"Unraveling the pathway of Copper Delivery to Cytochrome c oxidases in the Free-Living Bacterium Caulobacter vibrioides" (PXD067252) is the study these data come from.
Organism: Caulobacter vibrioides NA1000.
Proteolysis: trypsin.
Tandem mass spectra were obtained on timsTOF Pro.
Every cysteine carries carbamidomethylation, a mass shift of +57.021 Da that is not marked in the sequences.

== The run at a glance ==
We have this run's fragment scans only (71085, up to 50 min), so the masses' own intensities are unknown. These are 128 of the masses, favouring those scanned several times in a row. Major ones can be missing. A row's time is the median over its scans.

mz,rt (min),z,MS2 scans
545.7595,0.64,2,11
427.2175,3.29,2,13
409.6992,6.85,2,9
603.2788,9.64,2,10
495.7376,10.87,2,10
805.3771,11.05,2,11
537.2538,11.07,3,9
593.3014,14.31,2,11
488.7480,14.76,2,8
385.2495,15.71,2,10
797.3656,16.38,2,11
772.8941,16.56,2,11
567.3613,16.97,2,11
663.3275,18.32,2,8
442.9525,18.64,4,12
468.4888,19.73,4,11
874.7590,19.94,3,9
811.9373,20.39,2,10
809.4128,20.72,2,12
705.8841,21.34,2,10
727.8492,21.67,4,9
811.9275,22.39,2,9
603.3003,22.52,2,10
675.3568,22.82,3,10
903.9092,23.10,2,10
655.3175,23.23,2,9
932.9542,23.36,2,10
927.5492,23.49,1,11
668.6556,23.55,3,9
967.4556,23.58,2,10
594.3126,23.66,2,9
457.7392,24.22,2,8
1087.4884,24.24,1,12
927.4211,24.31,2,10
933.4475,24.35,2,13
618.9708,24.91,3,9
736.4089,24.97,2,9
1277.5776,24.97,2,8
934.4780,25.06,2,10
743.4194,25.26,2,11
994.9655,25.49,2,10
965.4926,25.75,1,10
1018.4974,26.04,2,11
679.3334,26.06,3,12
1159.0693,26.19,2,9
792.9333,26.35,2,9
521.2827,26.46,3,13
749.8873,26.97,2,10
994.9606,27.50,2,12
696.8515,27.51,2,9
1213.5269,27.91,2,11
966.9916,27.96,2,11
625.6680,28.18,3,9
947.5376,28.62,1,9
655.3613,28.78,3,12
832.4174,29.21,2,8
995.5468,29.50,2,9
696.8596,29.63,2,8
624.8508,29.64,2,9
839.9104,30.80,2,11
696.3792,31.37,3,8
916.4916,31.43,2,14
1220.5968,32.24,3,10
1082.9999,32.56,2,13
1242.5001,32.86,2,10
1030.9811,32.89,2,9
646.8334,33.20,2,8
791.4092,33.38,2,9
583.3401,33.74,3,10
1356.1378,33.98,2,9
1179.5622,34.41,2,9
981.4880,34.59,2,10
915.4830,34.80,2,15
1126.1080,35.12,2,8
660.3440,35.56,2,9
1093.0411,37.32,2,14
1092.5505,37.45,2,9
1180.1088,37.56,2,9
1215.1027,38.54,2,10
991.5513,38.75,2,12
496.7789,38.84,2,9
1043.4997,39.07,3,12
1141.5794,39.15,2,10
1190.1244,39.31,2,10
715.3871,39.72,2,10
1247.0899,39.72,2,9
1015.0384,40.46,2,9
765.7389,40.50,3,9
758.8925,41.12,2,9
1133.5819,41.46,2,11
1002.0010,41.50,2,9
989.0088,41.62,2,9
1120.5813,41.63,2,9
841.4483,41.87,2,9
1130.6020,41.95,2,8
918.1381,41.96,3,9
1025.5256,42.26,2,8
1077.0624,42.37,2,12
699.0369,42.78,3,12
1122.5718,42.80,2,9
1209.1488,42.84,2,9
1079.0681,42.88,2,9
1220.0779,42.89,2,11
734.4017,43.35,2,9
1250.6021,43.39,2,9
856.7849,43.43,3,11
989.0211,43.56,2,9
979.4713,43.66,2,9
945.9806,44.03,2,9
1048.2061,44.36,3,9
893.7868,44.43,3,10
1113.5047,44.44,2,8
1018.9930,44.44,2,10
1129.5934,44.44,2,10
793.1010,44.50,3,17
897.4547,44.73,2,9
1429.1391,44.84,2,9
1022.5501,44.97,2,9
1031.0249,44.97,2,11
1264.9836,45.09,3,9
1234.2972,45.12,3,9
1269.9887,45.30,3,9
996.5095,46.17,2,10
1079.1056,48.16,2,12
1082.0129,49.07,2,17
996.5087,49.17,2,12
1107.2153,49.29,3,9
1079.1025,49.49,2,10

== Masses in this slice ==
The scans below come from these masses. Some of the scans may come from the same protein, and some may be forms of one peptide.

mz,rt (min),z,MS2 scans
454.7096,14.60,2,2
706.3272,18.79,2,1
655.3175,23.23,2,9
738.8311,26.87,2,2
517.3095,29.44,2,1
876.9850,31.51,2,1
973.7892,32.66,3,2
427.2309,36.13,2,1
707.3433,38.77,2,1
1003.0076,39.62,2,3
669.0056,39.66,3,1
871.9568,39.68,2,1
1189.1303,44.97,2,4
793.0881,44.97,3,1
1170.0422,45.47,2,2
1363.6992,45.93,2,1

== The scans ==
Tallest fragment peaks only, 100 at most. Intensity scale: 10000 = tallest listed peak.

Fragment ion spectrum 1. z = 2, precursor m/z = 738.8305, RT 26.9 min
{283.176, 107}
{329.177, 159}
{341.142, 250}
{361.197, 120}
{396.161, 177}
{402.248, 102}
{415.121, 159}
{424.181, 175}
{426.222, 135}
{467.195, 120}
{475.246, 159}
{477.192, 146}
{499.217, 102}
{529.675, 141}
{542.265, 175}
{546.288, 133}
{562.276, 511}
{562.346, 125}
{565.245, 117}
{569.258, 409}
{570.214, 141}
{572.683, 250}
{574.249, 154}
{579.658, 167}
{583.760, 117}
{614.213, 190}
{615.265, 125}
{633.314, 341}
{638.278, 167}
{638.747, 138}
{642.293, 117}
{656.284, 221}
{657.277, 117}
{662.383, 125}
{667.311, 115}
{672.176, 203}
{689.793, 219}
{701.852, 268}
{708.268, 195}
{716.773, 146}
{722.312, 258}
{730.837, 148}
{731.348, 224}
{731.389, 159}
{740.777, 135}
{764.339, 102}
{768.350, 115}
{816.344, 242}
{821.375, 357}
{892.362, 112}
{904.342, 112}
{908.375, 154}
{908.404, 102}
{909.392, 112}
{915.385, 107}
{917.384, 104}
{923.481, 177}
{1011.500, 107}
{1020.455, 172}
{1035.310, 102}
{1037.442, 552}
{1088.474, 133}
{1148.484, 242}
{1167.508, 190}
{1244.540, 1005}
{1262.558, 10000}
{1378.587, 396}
First choice: VDPQESGMASNWR 99%
Source protein: Uncharacterized protein (CCNA_02565, A0A0H3CAU9)
Peak annotations:
mz,ion
361.197,y(2)
475.246,y(3)
562.276,y(4)
633.314,y(5)
764.339,y(6)
821.375,y(7)
908.404,y(8)
1037.442,y(9)
1262.558,y(11)
569.258,b(5)
656.284,b(6)
915.385,b(9)
1148.484,y(10)-NH3
574.249,y(10)-H2O++
1244.540,y(11)-H2O
638.278,b(6)-H2O
499.217,internal PQESG

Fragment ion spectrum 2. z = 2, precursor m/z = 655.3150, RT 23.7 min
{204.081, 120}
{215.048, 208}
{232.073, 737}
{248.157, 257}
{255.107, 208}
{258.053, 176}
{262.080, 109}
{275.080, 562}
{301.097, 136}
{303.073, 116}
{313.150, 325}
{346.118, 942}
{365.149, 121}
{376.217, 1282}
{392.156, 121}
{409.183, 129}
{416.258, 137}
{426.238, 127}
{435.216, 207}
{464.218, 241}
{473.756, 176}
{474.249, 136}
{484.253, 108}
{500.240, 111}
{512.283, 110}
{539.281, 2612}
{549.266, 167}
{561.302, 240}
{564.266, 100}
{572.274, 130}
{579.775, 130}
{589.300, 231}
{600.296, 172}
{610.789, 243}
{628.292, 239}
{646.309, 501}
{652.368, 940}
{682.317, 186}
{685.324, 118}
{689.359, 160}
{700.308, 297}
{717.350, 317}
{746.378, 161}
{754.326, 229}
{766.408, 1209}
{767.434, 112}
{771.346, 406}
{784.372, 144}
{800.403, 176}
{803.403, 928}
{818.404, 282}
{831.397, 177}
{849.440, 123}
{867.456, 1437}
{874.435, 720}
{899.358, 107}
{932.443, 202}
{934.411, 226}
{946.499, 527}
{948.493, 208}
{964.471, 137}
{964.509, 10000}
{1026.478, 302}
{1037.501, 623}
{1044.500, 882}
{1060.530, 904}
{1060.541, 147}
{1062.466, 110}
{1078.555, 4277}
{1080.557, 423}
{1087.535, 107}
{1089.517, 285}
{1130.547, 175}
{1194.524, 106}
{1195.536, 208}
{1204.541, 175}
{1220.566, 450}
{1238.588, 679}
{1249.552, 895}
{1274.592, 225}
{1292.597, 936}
First choice: ACNPTNLYGATK 99%
Source protein: UDP-N-acetylglucosamine 4,6-dehydratase (CCNA_00233, A0A0H3C4S3)
Peak annotations:
mz,ion
248.157,y(2)
376.217,y(4)
539.281,y(5)
652.368,y(6)
766.408,y(7)
867.456,y(8)
964.509,y(9)
1078.555,y(10)
1238.588,y(11)
232.073,b(2)
346.118,b(3)
771.346,b(7)
934.411,b(8)
1062.466,b(10)
849.440,y(8)-H2O
946.499,y(9)-H2O
473.756,y(9)-H2O++
474.249,y(9)-NH3++
1060.541,y(10)-H2O
1220.566,y(11)-H2O
610.789,y(11)-H2O++
754.326,b(7)-NH3
204.081,a(2)
646.309,p-H2O++
275.080,internal CN
313.150,internal NPT
589.300,internal PTNLY

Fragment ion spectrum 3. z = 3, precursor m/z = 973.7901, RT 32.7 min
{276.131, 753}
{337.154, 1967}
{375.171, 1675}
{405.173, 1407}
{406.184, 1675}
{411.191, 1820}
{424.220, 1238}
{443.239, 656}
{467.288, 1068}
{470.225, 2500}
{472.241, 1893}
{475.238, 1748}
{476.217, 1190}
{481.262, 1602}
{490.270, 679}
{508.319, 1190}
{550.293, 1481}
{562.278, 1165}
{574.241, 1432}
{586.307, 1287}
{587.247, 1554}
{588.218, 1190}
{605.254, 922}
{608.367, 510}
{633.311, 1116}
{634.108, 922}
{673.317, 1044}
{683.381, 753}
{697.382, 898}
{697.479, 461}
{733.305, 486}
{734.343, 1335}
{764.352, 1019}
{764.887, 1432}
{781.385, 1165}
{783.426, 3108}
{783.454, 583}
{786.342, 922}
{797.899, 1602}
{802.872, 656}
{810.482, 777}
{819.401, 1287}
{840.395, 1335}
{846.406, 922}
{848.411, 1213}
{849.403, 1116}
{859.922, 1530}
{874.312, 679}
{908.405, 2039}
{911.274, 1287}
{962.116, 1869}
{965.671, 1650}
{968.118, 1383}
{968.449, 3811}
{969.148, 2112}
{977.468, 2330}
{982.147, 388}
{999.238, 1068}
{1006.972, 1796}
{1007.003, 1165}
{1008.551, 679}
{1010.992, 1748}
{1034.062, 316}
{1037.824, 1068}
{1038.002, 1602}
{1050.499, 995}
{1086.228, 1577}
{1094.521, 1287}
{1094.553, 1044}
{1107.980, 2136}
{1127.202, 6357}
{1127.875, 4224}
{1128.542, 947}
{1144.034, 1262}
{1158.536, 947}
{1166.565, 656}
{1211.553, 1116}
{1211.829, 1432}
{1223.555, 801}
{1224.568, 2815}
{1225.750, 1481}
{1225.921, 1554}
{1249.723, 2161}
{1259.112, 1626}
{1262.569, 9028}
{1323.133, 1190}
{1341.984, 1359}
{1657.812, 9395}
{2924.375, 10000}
Compared with scan 1, the neutral mass is about 1442.70 Da heavier. Shared peaks include scan 1's y(3), y(4), y(5), y(6), y(8) and y(11).
First choice: EFQAQELKPEDKVDPQESGMASNWR 99%
Source protein: Uncharacterized protein (CCNA_02565, A0A0H3CAU9)
Peak annotations:
mz,ion
475.238,y(3)
562.278,y(4)
633.311,y(5)
764.352,y(6)
411.191,y(7)++
908.405,y(8)
1262.569,y(11)
802.872,y(14)++
1158.536,y(20)++
405.173,b(3)
476.217,b(4)
733.305,b(6)
846.406,b(7)
1657.812,b(14)
1144.034,b(20)++
574.241,y(10)-H2O++
587.247,b(5)-NH3
968.118,p-NH3+++
470.225,internal KPED
472.241,internal EDKV
968.449,p-NH3+++ M+1

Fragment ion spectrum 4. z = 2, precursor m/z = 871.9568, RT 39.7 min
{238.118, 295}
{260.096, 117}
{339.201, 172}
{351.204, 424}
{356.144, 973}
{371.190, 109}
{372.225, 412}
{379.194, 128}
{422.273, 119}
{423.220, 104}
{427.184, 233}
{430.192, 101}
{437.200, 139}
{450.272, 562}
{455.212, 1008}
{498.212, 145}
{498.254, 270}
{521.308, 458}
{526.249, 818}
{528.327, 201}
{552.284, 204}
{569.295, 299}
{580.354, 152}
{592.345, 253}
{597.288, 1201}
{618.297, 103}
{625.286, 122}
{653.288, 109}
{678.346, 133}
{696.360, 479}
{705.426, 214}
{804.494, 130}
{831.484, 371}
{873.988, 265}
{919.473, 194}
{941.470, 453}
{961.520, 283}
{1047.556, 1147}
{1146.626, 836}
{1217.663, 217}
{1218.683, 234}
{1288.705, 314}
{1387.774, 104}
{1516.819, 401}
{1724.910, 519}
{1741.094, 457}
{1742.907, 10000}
First choice: PEEVAAVSEGFVRPGAK 99%
Source protein: 33 kDa chaperonin (hslO, B8GYL6)
Peak annotations:
mz,ion
372.225,y(4)
528.327,y(5)
831.484,y(8)
1047.556,y(10)
1146.626,y(11)
1217.663,y(12)
1288.705,y(13)
1387.774,y(14)
1516.819,y(15)
356.144,b(3)
455.212,b(4)
526.249,b(5)
597.288,b(6)
696.360,b(7)
437.200,b(4)-H2O
678.346,b(7)-H2O
498.254,a(5)
569.295,a(6)
1742.907,p
371.190,internal EVAA

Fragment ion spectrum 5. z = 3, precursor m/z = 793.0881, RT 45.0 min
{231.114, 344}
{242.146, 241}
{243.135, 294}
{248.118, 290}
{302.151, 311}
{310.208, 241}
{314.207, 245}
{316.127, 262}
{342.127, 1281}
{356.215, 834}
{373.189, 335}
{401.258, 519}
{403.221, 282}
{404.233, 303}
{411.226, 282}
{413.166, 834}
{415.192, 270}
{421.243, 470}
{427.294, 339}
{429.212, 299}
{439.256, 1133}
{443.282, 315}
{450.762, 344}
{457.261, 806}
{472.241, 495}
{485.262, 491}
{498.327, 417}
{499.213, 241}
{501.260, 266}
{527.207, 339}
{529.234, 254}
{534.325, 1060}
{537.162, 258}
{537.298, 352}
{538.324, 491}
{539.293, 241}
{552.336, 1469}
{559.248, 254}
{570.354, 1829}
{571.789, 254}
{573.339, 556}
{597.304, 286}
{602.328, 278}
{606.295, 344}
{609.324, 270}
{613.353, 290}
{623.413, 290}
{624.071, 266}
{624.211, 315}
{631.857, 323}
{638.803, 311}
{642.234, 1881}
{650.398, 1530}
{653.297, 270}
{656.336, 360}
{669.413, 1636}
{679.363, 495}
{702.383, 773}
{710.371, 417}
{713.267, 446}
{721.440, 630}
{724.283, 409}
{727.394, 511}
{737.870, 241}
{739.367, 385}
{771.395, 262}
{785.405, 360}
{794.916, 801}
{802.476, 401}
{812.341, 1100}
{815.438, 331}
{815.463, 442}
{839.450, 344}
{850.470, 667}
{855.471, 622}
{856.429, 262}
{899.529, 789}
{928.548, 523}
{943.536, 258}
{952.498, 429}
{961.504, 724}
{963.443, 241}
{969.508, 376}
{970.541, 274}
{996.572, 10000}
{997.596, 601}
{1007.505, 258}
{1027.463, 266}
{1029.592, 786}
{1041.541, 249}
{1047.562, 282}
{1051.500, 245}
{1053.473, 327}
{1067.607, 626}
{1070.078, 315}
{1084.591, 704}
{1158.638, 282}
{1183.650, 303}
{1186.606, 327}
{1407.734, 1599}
First choice: EILTLVADNPEDAPPALSALAEK 99%
Source protein: Uncharacterized protein (CCNA_02565, A0A0H3CAU9)
Peak annotations:
mz,ion
802.476,y(8)
899.529,y(9)
996.572,y(10)
1067.607,y(11)
656.336,y(13)++
243.135,b(2)
356.215,b(3)
457.261,b(4)
570.354,b(5)
669.413,b(6)
855.471,b(8)
969.508,b(9)
439.256,b(4)-H2O
552.336,b(5)-H2O
952.498,b(9)-NH3
314.207,internal TLV
342.127,internal PED
413.166,internal PEDA
537.298,internal PPALSA

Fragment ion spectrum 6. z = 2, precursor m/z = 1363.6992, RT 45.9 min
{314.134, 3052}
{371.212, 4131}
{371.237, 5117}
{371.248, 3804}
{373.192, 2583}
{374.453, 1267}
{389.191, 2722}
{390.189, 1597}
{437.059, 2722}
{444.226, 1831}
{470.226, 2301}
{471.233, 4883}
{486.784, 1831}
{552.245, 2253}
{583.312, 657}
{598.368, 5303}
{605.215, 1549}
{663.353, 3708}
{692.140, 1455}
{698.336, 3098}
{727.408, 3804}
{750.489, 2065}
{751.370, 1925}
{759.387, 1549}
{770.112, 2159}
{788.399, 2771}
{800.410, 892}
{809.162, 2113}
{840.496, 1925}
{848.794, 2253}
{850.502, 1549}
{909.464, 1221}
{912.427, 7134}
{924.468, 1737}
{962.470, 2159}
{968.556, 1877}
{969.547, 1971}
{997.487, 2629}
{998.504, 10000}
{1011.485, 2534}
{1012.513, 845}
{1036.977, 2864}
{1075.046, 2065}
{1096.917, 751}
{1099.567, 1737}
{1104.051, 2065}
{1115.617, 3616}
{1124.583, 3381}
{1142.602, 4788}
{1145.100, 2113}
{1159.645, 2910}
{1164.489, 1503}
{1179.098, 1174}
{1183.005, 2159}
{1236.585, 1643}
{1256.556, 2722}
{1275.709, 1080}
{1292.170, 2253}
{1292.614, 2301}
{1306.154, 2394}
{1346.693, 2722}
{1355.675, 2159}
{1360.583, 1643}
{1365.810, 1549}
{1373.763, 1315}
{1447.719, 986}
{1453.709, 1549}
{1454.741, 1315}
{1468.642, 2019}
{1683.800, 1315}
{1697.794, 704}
First choice: (+42.01)-TDIAPDTGVLDDVVSAFQIENLPVR 90%
Source protein: 33 kDa chaperonin (hslO, B8GYL6)
Peak annotations:
mz,ion
371.237,y(3)
598.368,y(5)
727.408,y(6)
840.496,y(7)
968.556,y(8)
1115.617,y(9)
1142.602,y(21)++
1292.170,y(24)++
912.427,b(9)
1453.709,b(14)
314.134,internal PDT
470.226,internal PDTGV
583.312,internal PDTGVL

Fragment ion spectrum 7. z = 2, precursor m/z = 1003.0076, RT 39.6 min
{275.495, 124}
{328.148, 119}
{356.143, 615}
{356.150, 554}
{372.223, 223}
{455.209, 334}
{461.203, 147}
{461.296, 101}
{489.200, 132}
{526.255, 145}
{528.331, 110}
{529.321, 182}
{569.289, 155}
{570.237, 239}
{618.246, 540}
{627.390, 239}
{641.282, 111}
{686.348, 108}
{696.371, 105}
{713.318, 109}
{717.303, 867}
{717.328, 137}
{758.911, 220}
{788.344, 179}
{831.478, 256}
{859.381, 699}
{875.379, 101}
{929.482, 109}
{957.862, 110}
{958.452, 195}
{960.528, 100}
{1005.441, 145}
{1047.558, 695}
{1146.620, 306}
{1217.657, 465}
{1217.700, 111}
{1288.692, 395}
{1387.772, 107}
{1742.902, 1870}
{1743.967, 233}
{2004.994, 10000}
Against scan 4, this peptide measures about 262.10 Da heavier. Shared peaks include scan 4's y(4), y(5), y(8), y(10), y(11), y(12), y(13) and y(14). Shifted by that mass: scan 4's b(3) to 618.246 (b(5) here), b(4) to 717.303 (b(6) here), b(5) to 788.344 (b(7) here), b(6) to 859.381 (b(8) here), b(7) to 958.452 (b(9) here).
First choice: FDPEEVAAVSEGFVRPGAK 99%
Source protein: 33 kDa chaperonin (hslO, B8GYL6)
Peak annotations:
mz,ion
372.223,y(4)
528.331,y(5)
627.390,y(6)
831.478,y(8)
960.528,y(9)
1047.558,y(10)
1146.620,y(11)
1217.657,y(12)
1288.692,y(13)
1387.772,y(14)
758.911,y(15)++
1742.902,y(17)
929.482,y(18)++
489.200,b(4)
618.246,b(5)
717.303,b(6)
788.344,b(7)
859.381,b(8)
958.452,b(9)
461.203,a(4)
2004.994,p
356.143,internal PEE

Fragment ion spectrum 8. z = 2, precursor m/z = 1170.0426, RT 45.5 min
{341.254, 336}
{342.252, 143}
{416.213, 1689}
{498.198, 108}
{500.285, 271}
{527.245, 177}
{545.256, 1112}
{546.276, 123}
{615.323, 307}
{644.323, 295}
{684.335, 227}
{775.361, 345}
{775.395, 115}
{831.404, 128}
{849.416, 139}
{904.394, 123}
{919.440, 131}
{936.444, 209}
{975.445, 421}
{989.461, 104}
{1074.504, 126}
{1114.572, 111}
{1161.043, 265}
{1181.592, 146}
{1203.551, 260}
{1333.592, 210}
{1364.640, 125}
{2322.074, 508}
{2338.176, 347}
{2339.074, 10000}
First choice: IGVVMDSFSAEEVAEMVEPDGK 99%
Source protein: 33 kDa chaperonin (hslO, B8GYL6)
Peak annotations:
mz,ion
416.213,y(4)
545.256,y(5)
644.323,y(6)
775.361,y(7)
904.394,y(8)
975.445,y(9)
1074.504,y(10)
1203.551,y(11)
500.285,b(5)
615.323,b(6)
849.416,b(8)
936.444,b(9)
1364.640,b(13)
527.245,y(5)-H2O
684.335,b(7)-H2O
831.404,b(8)-H2O
989.461,b(10)-H2O
1161.043,p-H2O++
2339.074,p

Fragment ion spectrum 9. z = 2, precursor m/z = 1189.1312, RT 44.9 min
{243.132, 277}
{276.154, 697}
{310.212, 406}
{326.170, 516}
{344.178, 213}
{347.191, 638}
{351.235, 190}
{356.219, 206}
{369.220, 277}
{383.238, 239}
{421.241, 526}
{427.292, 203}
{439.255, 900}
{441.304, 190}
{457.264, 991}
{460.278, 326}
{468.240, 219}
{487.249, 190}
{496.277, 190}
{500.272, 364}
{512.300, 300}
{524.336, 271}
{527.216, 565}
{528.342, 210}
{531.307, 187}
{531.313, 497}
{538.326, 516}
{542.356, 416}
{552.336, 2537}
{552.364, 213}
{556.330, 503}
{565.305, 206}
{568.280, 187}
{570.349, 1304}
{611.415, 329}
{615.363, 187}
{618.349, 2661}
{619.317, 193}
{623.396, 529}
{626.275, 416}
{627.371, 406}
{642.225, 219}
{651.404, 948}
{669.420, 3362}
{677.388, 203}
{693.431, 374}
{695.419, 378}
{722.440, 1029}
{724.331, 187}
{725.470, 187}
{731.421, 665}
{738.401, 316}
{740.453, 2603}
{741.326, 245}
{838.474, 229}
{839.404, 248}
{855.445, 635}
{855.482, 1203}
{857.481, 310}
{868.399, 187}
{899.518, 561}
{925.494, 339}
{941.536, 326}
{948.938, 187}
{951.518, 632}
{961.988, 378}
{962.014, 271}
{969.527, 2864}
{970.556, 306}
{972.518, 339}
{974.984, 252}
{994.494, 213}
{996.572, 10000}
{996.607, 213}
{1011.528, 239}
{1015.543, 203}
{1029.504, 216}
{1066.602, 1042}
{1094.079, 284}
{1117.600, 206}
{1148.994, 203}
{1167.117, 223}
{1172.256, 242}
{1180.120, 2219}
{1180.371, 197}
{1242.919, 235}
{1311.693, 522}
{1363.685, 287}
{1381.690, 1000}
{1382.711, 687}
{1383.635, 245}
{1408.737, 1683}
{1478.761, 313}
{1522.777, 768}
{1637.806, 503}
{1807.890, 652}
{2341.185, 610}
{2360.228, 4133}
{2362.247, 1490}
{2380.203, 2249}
The same neutral mass as scan 5, at another charge and at about the same time. Recurring here: that scan's b(3), b(4), b(5), b(6), b(8), b(9), y(9) and y(10).
First choice: EILTLVADNPEDAPPALSALAEK 99%
Source protein: Uncharacterized protein (CCNA_02565, A0A0H3CAU9)
Peak annotations:
mz,ion
276.154,y(2)
347.191,y(3)
460.278,y(4)
531.313,y(5)
618.349,y(6)
731.421,y(7)
899.518,y(9)
996.572,y(10)
1311.693,y(13)
1408.737,y(14)
1522.777,y(15)
1637.806,y(16)
1807.890,y(18)
1011.528,y(20)++
243.132,b(2)
356.219,b(3)
457.264,b(4)
570.349,b(5)
669.420,b(6)
740.453,b(7)
855.482,b(8)
969.527,b(9)
1381.690,b(13)
1478.761,b(14)
439.255,b(4)-H2O
552.336,b(5)-H2O
651.404,b(6)-H2O
722.440,b(7)-H2O
951.518,b(9)-H2O
1363.685,b(13)-H2O
542.356,a(5)
941.536,a(9)
1180.120,p-H2O++
427.292,internal LTLV
441.304,internal ILTL

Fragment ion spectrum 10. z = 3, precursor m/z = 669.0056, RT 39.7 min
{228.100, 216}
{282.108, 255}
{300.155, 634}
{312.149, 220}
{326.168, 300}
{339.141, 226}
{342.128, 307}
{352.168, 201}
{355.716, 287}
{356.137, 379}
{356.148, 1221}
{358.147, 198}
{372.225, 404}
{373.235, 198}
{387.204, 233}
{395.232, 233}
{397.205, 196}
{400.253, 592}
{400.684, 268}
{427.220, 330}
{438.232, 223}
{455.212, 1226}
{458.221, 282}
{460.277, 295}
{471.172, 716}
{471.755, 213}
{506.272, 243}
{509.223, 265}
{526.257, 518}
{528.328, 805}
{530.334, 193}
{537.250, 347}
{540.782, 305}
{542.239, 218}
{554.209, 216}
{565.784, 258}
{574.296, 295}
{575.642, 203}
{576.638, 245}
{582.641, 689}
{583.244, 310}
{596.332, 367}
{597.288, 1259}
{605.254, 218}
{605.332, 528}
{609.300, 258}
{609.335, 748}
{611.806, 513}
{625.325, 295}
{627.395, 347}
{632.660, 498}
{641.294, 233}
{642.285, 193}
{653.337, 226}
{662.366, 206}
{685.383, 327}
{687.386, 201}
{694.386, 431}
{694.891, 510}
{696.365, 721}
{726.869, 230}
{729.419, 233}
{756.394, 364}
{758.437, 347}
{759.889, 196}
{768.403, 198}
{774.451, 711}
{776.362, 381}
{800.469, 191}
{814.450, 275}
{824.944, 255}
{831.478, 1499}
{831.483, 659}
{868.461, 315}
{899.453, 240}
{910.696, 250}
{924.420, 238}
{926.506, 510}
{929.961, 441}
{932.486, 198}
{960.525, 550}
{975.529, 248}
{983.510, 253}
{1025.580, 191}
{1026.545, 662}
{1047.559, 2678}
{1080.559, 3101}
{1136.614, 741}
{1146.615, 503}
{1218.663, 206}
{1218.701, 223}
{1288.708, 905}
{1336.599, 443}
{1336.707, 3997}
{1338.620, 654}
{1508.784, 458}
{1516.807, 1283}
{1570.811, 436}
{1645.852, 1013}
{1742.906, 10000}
Same neutral mass as scan 7, at another charge and at about the same time. Shared peaks include that scan's y(5), y(6), y(8), y(9), y(10), y(11), y(13) and y(17).
First choice: FDPEEVAAVSEGFVRPGAK 99%
Source protein: 33 kDa chaperonin (hslO, B8GYL6)
Peak annotations:
mz,ion
372.225,y(4)
528.328,y(5)
627.395,y(6)
774.451,y(7)
831.483,y(8)
960.525,y(9)
1047.559,y(10)
1146.615,y(11)
609.335,y(12)++
1288.708,y(13)
694.386,y(14)++
1516.807,y(15)
1645.852,y(16)
1742.906,y(17)
929.961,b(18)++
814.450,y(8)-NH3
471.755,y(9)-H2O++
685.383,y(14)-H2O++
300.155,internal EVA
342.128,internal DPE
356.148,internal PEE
455.212,internal PEEV
471.172,internal DPEE
597.288,internal PEEVAA
694.891,y(14)++ M+1

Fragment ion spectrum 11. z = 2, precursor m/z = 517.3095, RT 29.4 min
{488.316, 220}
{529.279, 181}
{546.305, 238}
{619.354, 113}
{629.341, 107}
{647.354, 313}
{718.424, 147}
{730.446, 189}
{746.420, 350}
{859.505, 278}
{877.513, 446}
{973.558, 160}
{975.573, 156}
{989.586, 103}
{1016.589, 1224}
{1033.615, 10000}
First choice: RFIETVLR 99%
Source protein: UDP-N-acetylglucosamine 4,6-dehydratase (CCNA_00233, A0A0H3C4S3)
Peak annotations:
mz,ion
488.316,y(4)
730.446,y(6)
877.513,y(7)
546.305,b(4)
647.354,b(5)
746.420,b(6)
859.505,b(7)
529.279,b(4)-NH3
629.341,b(5)-H2O
619.354,a(5)
718.424,a(6)
1033.615,p

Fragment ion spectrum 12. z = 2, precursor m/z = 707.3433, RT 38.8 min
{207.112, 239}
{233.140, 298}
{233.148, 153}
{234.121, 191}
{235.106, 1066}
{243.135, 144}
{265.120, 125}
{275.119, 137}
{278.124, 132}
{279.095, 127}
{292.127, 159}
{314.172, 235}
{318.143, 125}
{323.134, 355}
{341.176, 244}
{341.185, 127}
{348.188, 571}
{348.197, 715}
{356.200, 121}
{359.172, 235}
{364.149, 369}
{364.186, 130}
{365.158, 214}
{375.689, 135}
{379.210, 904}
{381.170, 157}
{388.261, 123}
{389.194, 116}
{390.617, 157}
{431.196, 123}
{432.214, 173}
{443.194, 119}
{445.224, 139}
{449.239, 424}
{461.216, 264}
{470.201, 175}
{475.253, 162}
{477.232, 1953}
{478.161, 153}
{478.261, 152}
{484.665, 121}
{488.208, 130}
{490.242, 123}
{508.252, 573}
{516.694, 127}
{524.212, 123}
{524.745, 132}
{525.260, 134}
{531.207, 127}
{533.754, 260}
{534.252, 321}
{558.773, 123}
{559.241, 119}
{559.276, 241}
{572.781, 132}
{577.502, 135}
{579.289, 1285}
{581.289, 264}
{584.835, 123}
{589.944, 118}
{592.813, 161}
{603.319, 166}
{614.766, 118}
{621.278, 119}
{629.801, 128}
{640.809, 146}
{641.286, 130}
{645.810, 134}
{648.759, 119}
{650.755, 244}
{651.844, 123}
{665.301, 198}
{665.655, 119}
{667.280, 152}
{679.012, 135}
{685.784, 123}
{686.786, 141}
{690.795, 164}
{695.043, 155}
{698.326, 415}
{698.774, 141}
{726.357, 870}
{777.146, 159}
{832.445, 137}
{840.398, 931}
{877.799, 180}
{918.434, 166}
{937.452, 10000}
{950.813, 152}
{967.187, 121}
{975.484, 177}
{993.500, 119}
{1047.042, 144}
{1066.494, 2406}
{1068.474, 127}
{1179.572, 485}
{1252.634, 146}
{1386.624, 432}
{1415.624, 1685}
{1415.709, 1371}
First choice: YAIEPNFAEFGR 99%
Source protein: UDP-N-acetylglucosamine 4,6-dehydratase (CCNA_00233, A0A0H3C4S3)
Peak annotations:
mz,ion
379.210,y(3)
508.252,y(4)
579.289,y(5)
726.357,y(6)
840.398,y(7)
937.452,y(8)
1066.494,y(9)
533.754,y(9)++
1179.572,y(10)
235.106,b(2)
348.188,b(3)
477.232,b(4)
490.242,y(4)-H2O
524.745,y(9)-H2O++
581.289,y(10)-H2O++
207.112,a(2)
449.239,a(4)
698.326,p-H2O++
243.135,internal IE
314.172,internal AIE
359.172,internal PNF
534.252,y(9)++ M+1

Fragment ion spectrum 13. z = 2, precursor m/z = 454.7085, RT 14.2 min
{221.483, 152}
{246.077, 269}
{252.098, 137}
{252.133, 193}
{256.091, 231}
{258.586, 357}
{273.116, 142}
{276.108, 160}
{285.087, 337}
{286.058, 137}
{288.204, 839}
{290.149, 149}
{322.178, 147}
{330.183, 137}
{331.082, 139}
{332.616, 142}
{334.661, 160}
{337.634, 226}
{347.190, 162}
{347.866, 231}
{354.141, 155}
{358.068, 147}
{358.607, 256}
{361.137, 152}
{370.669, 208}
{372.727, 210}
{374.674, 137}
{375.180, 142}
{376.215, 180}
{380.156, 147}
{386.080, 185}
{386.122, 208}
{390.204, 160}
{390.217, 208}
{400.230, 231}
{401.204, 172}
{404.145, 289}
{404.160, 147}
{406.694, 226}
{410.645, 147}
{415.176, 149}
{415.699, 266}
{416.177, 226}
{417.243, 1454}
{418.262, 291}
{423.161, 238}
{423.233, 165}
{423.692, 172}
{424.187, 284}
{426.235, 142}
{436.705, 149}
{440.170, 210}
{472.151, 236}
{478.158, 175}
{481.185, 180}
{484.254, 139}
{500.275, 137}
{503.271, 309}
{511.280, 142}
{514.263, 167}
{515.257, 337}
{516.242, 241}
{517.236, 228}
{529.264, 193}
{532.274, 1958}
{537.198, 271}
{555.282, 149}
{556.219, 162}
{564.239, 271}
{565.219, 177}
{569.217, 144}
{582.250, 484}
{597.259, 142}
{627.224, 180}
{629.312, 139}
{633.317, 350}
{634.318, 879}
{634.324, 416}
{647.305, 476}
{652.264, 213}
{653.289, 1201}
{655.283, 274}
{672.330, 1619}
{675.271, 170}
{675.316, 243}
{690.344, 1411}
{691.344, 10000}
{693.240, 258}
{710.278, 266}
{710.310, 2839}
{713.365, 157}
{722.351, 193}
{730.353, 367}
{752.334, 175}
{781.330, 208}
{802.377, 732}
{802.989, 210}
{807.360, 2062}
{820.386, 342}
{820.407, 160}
First choice: TPGAEYDR 99%
Source protein: Uncharacterized protein (CCNA_02565, A0A0H3CAU9)
Peak annotations:
mz,ion
290.149,y(2)
582.250,y(4)
653.289,y(5)
710.310,y(6)
807.360,y(7)
273.116,y(2)-NH3
564.239,y(4)-H2O
565.219,y(4)-NH3
Probable co-eluting peptide: SEGTDEIR, 2+, precursor 453.71. Ions: y(2) 288.204, y(3) 417.243, y(4) 532.274, y(5) 633.317, y(6) 690.344

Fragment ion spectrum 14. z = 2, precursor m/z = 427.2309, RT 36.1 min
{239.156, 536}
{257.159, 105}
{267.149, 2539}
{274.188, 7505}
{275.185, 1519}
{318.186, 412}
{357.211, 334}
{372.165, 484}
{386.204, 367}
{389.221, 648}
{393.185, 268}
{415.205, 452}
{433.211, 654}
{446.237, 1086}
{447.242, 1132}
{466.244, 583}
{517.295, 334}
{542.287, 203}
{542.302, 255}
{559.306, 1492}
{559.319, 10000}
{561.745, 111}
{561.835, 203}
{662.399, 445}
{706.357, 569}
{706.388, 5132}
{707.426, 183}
First choice: FFLGDVR 99%
Source protein: UDP-N-acetylglucosamine 4,6-dehydratase (CCNA_00233, A0A0H3C4S3)
Peak annotations:
mz,ion
274.188,y(2)
446.237,y(4)
559.319,y(5)
706.388,y(6)
257.159,y(2)-NH3
447.242,b(4)-H2O
267.149,a(2)
433.211,internal FLGD

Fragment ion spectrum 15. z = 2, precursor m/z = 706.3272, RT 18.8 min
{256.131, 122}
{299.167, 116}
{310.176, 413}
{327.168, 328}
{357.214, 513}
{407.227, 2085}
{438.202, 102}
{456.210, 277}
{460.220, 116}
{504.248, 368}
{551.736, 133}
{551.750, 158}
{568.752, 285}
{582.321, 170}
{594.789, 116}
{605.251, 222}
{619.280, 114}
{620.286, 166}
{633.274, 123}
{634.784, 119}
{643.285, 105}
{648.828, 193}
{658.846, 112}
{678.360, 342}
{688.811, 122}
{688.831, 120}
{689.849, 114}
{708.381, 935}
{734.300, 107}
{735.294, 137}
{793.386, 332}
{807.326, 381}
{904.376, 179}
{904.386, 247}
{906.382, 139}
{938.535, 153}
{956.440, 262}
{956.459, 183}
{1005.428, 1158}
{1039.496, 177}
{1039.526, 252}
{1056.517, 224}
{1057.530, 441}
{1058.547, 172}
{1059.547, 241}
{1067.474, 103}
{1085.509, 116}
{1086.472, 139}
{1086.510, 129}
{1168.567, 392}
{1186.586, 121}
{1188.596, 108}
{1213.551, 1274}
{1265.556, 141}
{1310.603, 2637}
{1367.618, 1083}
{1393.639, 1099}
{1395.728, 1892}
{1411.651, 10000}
Compared with scan 13, this peptide measures about 503.24 Da heavier. Moved by the same mass: that scan's y(2) to 793.386 (y(6) here), y(4) to 1085.509 (y(8) here), y(6) to 1213.551 (y(10) here), y(7) to 1310.603 (y(11) here).
First choice: TPGAEYDRDPYK 99%
Source protein: Uncharacterized protein (CCNA_02565, A0A0H3CAU9)
Peak annotations:
mz,ion
310.176,y(2)
407.227,y(3)
678.360,y(5)
793.386,y(6)
956.440,y(7)
1085.509,y(8)
1213.551,y(10)
1310.603,y(11)
256.131,b(3)
327.168,b(4)
456.210,b(5)
619.280,b(6)
734.300,b(7)
1005.428,b(9)
551.750,b(10)++
1265.556,b(11)
633.274,b(11)++
504.248,y(4)-H2O
1067.474,y(8)-H2O
438.202,b(5)-H2O
1411.651,p
1086.510,y(8) M+1

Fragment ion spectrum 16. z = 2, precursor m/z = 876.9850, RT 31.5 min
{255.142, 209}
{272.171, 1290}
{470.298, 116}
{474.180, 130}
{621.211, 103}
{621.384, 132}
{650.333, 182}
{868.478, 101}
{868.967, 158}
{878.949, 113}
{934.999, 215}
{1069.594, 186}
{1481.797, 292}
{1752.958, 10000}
First choice: RLLSQGATELPVTDPR 60%
Source protein: UDP-N-acetylglucosamine 4,6-dehydratase (CCNA_00233, A0A0H3C4S3), if the peptide is right
Peak annotations:
mz,ion
272.171,y(2)
1069.594,b(10)
1481.797,b(14)
255.142,y(2)-NH3
868.478,p-NH3++
1752.958,p

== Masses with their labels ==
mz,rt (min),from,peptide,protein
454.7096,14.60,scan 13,TPGAEYDR,Uncharacterized protein (A0A0H3CAU9)
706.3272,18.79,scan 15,TPGAEYDRDPYK,Uncharacterized protein (A0A0H3CAU9)
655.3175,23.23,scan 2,ACNPTNLYGATK,"UDP-N-acetylglucosamine 4,6-dehydratase (A0A0H3C4S3)"
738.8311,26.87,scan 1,VDPQESGMASNWR,Uncharacterized protein (A0A0H3CAU9)
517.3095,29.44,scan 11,RFIETVLR,"UDP-N-acetylglucosamine 4,6-dehydratase (A0A0H3C4S3)"
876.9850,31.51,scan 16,RLLSQGATELPVTDPR (uncertain),"UDP-N-acetylglucosamine 4,6-dehydratase (A0A0H3C4S3), if the peptide is right"
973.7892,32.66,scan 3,EFQAQELKPEDKVDPQESGMASNWR,Uncharacterized protein (A0A0H3CAU9)
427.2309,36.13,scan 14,FFLGDVR,"UDP-N-acetylglucosamine 4,6-dehydratase (A0A0H3C4S3)"
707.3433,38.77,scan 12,YAIEPNFAEFGR,"UDP-N-acetylglucosamine 4,6-dehydratase (A0A0H3C4S3)"
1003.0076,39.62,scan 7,FDPEEVAAVSEGFVRPGAK,hslO
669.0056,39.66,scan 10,FDPEEVAAVSEGFVRPGAK,hslO
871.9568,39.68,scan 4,PEEVAAVSEGFVRPGAK,hslO
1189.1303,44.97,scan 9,EILTLVADNPEDAPPALSALAEK,Uncharacterized protein (A0A0H3CAU9)
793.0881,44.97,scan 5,EILTLVADNPEDAPPALSALAEK,Uncharacterized protein (A0A0H3CAU9)
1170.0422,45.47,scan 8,IGVVMDSFSAEEVAEMVEPDGK,hslO
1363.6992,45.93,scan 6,(+42.01)-TDIAPDTGVLDDVVSAFQIENLPVR,hslO

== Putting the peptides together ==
- Scans 1, 3, 5, 9, 13 and 15: 5 peptides of Uncharacterized protein (CCNA_02565, A0A0H3CAU9). These scans cover residues 49-73, 111-122 and 142-164 of its 183 residues.
- Scans 2, 11, 12 and 14: 4 peptides of UDP-N-acetylglucosamine 4,6-dehydratase (CCNA_00233, A0A0H3C4S3). These scans cover residues 28-35, 73-79, 144-155 and 293-304 of its 345 residues. Scan 16 may belong here too.
- Scans 4, 6, 7, 8 and 10: 4 peptides of 33 kDa chaperonin (hslO, B8GYL6). These scans cover residues 2-26, 102-120 and 262-283 of its 302 residues.